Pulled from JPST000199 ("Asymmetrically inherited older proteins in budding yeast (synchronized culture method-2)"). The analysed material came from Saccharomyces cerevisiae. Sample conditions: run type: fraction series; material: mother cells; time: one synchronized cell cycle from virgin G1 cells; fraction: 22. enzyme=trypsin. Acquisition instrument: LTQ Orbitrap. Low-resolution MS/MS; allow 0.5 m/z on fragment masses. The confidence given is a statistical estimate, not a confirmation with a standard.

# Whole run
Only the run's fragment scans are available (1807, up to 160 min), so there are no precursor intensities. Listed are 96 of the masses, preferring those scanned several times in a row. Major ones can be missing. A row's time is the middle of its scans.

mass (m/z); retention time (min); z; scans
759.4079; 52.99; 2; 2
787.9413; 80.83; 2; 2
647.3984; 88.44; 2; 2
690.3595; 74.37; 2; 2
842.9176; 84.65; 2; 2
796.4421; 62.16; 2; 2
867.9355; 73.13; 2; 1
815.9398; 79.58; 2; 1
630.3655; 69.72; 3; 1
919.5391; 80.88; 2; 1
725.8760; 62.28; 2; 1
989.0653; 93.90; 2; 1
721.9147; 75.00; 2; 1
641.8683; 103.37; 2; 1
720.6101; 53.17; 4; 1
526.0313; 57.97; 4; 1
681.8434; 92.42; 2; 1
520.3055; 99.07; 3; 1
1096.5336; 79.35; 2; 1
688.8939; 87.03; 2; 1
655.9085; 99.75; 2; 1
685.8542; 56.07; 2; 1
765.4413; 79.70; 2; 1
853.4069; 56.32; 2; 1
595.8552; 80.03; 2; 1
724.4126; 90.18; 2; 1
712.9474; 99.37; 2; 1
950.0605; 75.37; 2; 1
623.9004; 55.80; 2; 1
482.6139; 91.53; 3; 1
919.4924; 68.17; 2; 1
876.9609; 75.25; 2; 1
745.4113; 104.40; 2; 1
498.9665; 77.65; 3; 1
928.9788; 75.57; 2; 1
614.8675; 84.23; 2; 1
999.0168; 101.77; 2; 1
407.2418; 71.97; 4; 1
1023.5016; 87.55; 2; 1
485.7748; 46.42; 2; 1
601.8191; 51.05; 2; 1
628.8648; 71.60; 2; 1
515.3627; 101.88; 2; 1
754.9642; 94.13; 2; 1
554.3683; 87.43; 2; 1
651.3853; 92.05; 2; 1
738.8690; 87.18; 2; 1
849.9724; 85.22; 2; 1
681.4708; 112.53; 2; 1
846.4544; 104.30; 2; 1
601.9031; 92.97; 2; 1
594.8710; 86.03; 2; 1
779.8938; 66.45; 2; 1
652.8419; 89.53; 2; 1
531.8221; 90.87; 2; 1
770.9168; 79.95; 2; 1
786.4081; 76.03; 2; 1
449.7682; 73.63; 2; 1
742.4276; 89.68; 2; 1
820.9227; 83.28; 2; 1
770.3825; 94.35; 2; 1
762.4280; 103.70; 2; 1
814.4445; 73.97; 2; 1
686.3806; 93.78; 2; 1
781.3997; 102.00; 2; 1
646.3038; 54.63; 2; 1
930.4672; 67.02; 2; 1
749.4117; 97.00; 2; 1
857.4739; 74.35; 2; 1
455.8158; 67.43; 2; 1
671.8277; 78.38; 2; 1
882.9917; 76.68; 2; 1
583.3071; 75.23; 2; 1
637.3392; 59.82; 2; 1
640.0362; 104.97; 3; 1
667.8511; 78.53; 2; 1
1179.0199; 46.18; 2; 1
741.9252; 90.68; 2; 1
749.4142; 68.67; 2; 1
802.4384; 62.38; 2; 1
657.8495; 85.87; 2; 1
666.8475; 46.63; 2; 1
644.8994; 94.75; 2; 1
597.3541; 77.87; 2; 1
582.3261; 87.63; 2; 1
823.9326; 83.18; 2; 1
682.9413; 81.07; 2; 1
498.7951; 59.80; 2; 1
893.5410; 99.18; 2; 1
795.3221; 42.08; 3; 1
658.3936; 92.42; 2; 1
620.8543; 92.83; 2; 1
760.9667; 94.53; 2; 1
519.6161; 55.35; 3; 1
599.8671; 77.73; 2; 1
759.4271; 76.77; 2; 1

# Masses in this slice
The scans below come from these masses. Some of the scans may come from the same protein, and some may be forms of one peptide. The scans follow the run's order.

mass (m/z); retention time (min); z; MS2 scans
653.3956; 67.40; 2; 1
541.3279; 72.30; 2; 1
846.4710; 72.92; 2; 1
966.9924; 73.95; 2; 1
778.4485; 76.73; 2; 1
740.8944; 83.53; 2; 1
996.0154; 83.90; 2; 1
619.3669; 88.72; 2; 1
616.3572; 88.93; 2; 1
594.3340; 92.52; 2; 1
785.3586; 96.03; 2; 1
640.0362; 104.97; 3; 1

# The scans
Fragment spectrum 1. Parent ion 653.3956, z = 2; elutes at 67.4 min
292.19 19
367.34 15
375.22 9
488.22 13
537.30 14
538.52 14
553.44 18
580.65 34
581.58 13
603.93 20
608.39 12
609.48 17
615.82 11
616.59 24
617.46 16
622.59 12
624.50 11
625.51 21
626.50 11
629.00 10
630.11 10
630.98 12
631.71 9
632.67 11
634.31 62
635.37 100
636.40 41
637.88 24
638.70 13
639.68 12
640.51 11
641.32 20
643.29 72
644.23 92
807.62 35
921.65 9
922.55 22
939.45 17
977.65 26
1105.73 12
Candidates:
1) VTGAGINQVVTLK(+6) | leaning, 65%
2) other | doubtful, 35%
Source protein: Ubiquitin thioesterase OTU1 (OTU1, P43558), if the peptide is right
Assigned peaks: 644.23: prec-H2O²⁺ | 807.62: y(7) | 977.65: y(9) | 922.55: b(10)-NH3 | 603.93: y(12)²⁺ | 553.44: y(11)²⁺ | 939.45: b(10) | 367.34: y(3) | 1105.73: y(11) | 921.65: b(10)-H2O

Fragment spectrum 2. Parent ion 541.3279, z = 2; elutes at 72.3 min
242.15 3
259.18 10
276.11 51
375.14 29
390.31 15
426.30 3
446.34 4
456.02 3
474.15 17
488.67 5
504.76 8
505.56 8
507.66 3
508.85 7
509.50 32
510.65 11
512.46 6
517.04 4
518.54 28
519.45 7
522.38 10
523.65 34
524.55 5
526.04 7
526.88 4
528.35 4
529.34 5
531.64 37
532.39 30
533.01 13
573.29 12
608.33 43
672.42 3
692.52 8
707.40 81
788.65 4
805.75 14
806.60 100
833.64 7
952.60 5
Candidates:
1) FQVVVLNTR(+6) | confident, 99%
Source protein: Medium-chain fatty acid ethyl ester synthase/esterase 2 (EHT1, P38295)
Assigned peaks: 806.60: y(7) | 707.40: y(6) | 276.11: b(2) | 608.33: y(5) | 509.50: y(4) | 375.14: b(3) | 474.15: b(4) | 573.29: b(5) | 510.65: y(4) iso1 | 259.18: b(2)-NH3

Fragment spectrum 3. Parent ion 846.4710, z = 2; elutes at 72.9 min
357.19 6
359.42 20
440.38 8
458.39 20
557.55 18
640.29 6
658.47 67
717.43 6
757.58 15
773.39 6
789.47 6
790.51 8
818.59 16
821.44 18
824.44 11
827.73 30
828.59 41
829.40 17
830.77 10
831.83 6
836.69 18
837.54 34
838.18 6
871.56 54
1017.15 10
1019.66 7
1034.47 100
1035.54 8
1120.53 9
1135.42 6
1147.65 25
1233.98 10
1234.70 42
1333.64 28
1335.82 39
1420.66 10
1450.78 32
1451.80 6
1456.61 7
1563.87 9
Candidates:
1) KLDTSLYNVTVVSPR | confident, 99%
Source protein: External NADH-ubiquinone oxidoreductase 2, mitochondrial (NDE2, Q07500)
Assigned peaks: 1034.47: y(9) | 658.47: y(6) or b(6) | 871.56: y(8) | 1234.70: y(11) | 1335.82: y(12) | 837.54: prec-H2O²⁺ | 1450.78: y(13) | 1333.64: b(12) | 1147.65: y(10) | 359.42: y(3) | 458.39: y(4) or b(4) | 557.55: y(5) | 821.44: b(7) | 757.58: y(7) | 1420.66: b(13) | 1563.87: y(14) | 1035.54: y(9) iso1 | 357.19: b(3) | 773.39: y(14)-H2O²⁺ | 1135.42: b(10) | 1451.80: y(13) iso1

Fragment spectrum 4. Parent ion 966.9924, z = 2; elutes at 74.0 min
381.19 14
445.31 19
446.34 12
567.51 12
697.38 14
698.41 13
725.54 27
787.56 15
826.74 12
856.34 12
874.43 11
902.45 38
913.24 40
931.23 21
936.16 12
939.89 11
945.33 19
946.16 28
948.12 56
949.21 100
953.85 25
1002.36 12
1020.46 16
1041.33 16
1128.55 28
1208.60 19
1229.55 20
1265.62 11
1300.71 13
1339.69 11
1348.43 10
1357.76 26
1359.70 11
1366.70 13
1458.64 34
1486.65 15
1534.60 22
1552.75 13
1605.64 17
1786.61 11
Candidates:
1) VYLVTGATSQGMGTSVAYK | confident, 99%
Source protein: Uncharacterized oxidoreductase YNL181W (PBR1, P53878)
Assigned peaks: 913.24: y(9) | 1458.64: y(15) | 1128.55: y(11) | 725.54: y(7) | 1357.76: y(14) | 1229.55: y(12) | 1208.60: b(12) | 1020.46: b(10) | 787.56: b(8)-H2O | 381.19: y(3) | 1552.75: b(16) | 1366.70: b(14) | 1300.71: y(13) | 856.34: y(8) | 1265.62: b(13) | 1339.69: y(14)-H2O | 874.43: b(9)-H2O

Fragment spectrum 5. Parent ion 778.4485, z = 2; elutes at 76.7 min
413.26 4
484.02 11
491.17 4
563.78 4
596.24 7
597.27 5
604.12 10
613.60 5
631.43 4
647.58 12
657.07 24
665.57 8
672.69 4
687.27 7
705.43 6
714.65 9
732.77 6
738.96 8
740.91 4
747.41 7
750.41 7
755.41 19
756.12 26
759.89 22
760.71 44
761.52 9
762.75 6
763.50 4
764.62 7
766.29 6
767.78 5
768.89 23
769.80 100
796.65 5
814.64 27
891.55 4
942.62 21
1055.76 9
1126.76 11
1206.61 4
Candidates:
1) QDSVAIKPIINVMK | confident, 99%
Source protein: ATP-dependent RNA helicase ROK1 (ROK1, P45818)
Assigned peaks: 769.80: prec-H2O²⁺ | 814.64: y(7) | 657.07: y(12)²⁺ | 942.62: y(8) | 1126.76: y(10) | 604.12: y(5) | 1055.76: y(9) | 714.65: y(13)²⁺ | 596.24: b(6)-H2O | 613.60: y(11)²⁺ | 413.26: b(4)-NH3 | 491.17: y(4)

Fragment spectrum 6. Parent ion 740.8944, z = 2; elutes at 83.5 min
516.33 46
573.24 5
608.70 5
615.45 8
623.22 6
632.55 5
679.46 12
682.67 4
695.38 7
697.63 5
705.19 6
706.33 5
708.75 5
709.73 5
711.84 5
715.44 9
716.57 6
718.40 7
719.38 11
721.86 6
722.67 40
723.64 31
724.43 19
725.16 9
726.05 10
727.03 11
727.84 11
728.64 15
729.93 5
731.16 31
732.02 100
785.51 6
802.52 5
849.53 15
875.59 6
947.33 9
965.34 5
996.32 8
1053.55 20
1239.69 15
Candidates:
1) QISVGFIGYPNTGK | fairly confident, 90%
Source protein: Nucleolar GTP-binding protein 2 (NOG2, P53742)
Assigned peaks: 732.02: prec-H2O²⁺ | 516.33: y(5) | 1053.55: y(10) | 849.53: y(8) | 1239.69: y(12) | 679.46: y(6) | 719.38: y(7)-NH3 | 615.45: b(6)-NH3 | 718.40: y(7)-H2O | 785.51: b(8)-NH3 | 802.52: b(8)

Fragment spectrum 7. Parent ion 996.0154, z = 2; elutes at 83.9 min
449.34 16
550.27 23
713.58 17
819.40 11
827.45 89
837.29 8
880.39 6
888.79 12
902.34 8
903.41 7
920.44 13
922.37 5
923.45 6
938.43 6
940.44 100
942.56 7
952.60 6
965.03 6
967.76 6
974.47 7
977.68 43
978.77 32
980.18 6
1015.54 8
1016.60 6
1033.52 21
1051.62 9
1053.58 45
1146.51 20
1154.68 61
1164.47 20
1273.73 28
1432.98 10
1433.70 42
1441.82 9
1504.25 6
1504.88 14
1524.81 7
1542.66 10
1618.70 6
Candidates:
1) ITASNAC(cam)LTIINYTSNTK(+6) | leaning, 70%
2) other | doubtful, 30%
Source protein: Guanine nucleotide-binding protein subunit gamma (STE18, P18852), if the peptide is right
Assigned peaks: 1433.70: y(12) | 1273.73: y(11) | 1504.88: y(13) | 888.79: y(16)²⁺ | 1618.70: y(14)

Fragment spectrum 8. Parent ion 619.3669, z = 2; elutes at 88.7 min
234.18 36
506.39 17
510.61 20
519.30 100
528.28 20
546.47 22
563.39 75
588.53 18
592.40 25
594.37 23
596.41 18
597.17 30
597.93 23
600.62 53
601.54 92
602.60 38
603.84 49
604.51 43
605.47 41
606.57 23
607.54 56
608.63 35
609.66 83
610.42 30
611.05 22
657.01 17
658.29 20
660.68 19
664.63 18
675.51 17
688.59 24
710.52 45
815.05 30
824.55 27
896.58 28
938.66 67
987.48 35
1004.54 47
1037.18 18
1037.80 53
Candidates:
1) SIVNNFPLISK(+6) | confident, 99%
Source protein: Killer toxin-resistance protein 5 (KRE5, P22023)
Assigned peaks: 519.30: y(9)²⁺ | 563.39: y(5) | 938.66: y(8) | 1037.80: y(9) | 710.52: y(6) | 824.55: y(7) | 546.47: y(5)-NH3 | 658.29: b(6)-NH3 | 528.28: b(5) | 675.51: b(6)

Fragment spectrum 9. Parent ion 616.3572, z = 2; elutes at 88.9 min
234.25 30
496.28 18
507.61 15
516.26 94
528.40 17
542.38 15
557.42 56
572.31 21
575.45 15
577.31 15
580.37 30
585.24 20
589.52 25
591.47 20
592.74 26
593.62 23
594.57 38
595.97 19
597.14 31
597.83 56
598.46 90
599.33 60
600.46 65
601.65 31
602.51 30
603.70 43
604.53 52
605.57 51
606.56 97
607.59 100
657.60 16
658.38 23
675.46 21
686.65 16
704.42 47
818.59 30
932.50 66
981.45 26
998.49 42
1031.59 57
Relative to scan 8, this peptide measures about 6.02 Da lighter. Shared peaks include scan 8's b(5) and b(6). Shifted by that mass: that scan's y(5) to 557.42, y(6) to 704.42, y(7) to 818.59, y(8) to 932.50, y(9) to 1031.59.
Candidates:
1) SIVNNFPLISK | confident, 99%
Source protein: Killer toxin-resistance protein 5 (KRE5, P22023)
Assigned peaks: 607.59: prec-H2O²⁺ | 516.26: y(9)²⁺ | 932.50: y(8) | 1031.59: y(9) | 557.42: y(5) | 704.42: y(6) | 998.49: b(9) | 818.59: y(7) | 234.25: y(2) | 981.45: b(9)-NH3 | 658.38: b(6)-NH3 | 675.46: b(6) | 528.40: b(5)

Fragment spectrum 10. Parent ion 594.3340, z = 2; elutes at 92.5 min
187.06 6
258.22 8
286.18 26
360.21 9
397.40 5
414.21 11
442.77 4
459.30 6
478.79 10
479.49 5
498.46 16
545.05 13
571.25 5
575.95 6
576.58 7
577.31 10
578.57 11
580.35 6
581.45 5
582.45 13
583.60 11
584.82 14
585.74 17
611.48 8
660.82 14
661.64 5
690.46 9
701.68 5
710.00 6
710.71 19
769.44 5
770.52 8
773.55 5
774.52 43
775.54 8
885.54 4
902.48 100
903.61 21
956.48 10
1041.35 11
Candidates:
1) VWQYITLMK(+6) | confident, 99%
Source protein: Nucleolar GTP-binding protein 2 (NOG2, P53742)
Assigned peaks: 902.48: y(7) | 774.52: y(6) | 286.18: b(2) | 903.61: y(7) iso1 | 498.46: y(4) | 545.05: y(8)²⁺ | 414.21: b(3) | 577.31: b(4) | 690.46: b(5) | 611.48: y(5) | 258.22: a(2) | 775.54: y(6) iso1 | 773.55: b(6)-H2O | 885.54: y(7)-NH3 | 442.77: y(7)-H2O²⁺

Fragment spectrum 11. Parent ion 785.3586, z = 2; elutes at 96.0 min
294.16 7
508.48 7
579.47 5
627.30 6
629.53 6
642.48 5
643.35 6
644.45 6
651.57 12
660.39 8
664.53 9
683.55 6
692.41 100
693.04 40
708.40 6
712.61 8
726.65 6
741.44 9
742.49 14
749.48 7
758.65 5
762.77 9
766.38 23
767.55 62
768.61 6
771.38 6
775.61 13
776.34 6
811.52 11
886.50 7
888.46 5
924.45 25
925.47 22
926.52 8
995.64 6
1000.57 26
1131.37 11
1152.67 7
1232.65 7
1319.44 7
Candidates:
1) YSSTMNC(cam)FATIFK | confident, 99%
Source protein: Tricarboxylate transport protein (CTP1, P38152)
Assigned peaks: 1000.57: y(8) | 651.57: y(11)-H2O²⁺ | 1131.37: y(9) | 660.39: y(11)²⁺ | 1232.65: y(10) | 508.48: y(4) | 294.16: y(2) | 886.50: y(7) | 726.65: y(6) | 708.40: y(6)-H2O | 776.34: prec-H2O²⁺ | 579.47: y(5)

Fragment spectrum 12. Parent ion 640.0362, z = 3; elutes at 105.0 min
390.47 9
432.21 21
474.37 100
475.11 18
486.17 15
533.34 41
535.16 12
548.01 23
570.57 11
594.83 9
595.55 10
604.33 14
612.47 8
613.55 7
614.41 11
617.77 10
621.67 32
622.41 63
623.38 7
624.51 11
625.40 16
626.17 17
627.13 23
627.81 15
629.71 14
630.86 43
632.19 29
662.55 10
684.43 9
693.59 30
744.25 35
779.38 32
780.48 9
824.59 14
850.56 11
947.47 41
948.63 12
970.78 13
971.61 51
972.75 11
Candidates: no reliable match

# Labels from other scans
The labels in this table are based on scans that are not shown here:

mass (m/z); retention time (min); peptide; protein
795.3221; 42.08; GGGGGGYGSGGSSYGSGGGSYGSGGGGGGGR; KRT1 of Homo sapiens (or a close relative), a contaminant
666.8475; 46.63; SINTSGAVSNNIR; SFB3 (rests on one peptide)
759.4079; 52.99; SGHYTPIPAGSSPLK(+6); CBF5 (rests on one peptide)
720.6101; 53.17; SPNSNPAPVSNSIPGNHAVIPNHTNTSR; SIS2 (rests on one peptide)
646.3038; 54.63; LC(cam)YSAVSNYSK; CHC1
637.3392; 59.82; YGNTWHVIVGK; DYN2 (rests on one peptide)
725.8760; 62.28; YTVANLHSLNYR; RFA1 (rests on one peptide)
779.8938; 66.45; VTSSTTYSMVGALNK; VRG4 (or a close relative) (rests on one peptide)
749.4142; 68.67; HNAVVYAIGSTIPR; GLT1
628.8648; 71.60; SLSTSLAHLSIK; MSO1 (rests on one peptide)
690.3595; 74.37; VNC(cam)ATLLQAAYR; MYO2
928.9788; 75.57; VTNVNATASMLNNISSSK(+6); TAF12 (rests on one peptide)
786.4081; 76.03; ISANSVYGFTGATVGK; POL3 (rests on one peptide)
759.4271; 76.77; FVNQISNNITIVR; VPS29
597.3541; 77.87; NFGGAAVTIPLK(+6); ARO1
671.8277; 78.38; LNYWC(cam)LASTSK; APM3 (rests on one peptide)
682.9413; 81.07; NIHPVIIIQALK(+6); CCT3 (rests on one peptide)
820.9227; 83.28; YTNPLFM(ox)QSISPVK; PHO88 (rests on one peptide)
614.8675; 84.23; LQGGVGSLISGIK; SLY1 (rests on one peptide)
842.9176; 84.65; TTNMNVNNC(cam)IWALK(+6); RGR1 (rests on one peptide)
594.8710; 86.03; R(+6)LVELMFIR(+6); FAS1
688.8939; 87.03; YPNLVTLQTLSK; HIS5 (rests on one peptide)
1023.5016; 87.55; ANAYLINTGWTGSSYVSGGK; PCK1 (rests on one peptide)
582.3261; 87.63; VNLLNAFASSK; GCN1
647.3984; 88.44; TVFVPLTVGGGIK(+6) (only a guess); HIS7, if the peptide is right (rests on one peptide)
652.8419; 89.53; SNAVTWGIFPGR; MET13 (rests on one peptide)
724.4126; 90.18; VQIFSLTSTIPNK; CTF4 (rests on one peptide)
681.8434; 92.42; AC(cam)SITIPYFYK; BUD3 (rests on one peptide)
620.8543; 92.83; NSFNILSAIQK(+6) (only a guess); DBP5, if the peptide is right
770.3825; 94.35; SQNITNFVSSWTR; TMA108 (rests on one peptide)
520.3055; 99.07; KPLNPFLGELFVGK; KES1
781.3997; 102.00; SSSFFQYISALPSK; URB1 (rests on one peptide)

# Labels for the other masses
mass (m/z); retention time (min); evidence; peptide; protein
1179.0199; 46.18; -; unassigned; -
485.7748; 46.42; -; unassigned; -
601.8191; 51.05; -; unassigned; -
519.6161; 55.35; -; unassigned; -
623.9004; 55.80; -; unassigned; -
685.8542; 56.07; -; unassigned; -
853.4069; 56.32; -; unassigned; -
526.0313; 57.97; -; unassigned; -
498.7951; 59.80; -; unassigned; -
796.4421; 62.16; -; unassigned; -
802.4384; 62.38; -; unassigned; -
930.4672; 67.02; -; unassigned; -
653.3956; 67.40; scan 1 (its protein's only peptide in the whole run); VTGAGINQVVTLK(+6) (uncertain); OTU1, if the peptide is right (rests on one peptide)
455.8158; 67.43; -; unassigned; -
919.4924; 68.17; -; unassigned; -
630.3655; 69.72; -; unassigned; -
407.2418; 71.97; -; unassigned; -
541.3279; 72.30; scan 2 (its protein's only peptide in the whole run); FQVVVLNTR(+6); EHT1 (rests on one peptide)
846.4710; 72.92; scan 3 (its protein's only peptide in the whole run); KLDTSLYNVTVVSPR; NDE2 (rests on one peptide)
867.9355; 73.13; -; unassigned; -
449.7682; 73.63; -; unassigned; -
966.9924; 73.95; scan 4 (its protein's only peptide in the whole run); VYLVTGATSQGMGTSVAYK; PBR1 (rests on one peptide)
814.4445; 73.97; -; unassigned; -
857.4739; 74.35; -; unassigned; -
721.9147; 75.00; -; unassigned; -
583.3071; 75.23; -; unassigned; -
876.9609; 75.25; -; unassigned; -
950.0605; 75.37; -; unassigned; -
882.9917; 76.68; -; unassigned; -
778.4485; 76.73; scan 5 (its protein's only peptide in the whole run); QDSVAIKPIINVMK; ROK1 (rests on one peptide)
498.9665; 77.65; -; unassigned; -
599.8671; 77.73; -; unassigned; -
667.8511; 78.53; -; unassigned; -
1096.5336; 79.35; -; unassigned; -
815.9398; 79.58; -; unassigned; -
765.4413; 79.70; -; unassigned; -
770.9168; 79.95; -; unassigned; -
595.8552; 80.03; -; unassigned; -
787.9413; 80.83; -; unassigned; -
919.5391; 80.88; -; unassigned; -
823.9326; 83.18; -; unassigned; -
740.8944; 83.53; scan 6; QISVGFIGYPNTGK; NOG2
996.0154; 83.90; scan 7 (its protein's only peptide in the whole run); ITASNAC(cam)LTIINYTSNTK(+6) (uncertain); STE18, if the peptide is right (rests on one peptide)
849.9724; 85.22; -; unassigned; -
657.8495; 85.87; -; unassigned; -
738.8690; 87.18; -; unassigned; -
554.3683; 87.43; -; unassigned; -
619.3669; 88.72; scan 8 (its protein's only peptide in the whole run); SIVNNFPLISK(+6); KRE5 (rests on one peptide)
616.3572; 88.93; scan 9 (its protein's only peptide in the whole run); SIVNNFPLISK; KRE5 (rests on one peptide)
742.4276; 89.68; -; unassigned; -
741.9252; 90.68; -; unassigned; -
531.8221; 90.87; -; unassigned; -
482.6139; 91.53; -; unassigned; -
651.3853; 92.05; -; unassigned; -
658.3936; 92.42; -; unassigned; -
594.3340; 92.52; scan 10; VWQYITLMK(+6); NOG2
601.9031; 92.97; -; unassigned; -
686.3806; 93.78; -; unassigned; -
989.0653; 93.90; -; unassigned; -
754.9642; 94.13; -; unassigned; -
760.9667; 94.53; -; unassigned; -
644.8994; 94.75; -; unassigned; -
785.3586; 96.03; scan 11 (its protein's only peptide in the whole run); YSSTMNC(cam)FATIFK; CTP1 (rests on one peptide)
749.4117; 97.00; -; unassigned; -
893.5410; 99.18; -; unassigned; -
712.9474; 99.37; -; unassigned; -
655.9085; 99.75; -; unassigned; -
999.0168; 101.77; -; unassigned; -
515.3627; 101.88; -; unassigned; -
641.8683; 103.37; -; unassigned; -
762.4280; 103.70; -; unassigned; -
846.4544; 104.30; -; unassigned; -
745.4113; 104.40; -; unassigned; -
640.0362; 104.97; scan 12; unassigned; -
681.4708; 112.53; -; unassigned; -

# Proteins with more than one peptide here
- Scans 6 and 10: 2 peptides of Nucleolar GTP-binding protein 2 (NOG2, P53742). These scans cover residues 315-328 and 352-360 of its 486 residues.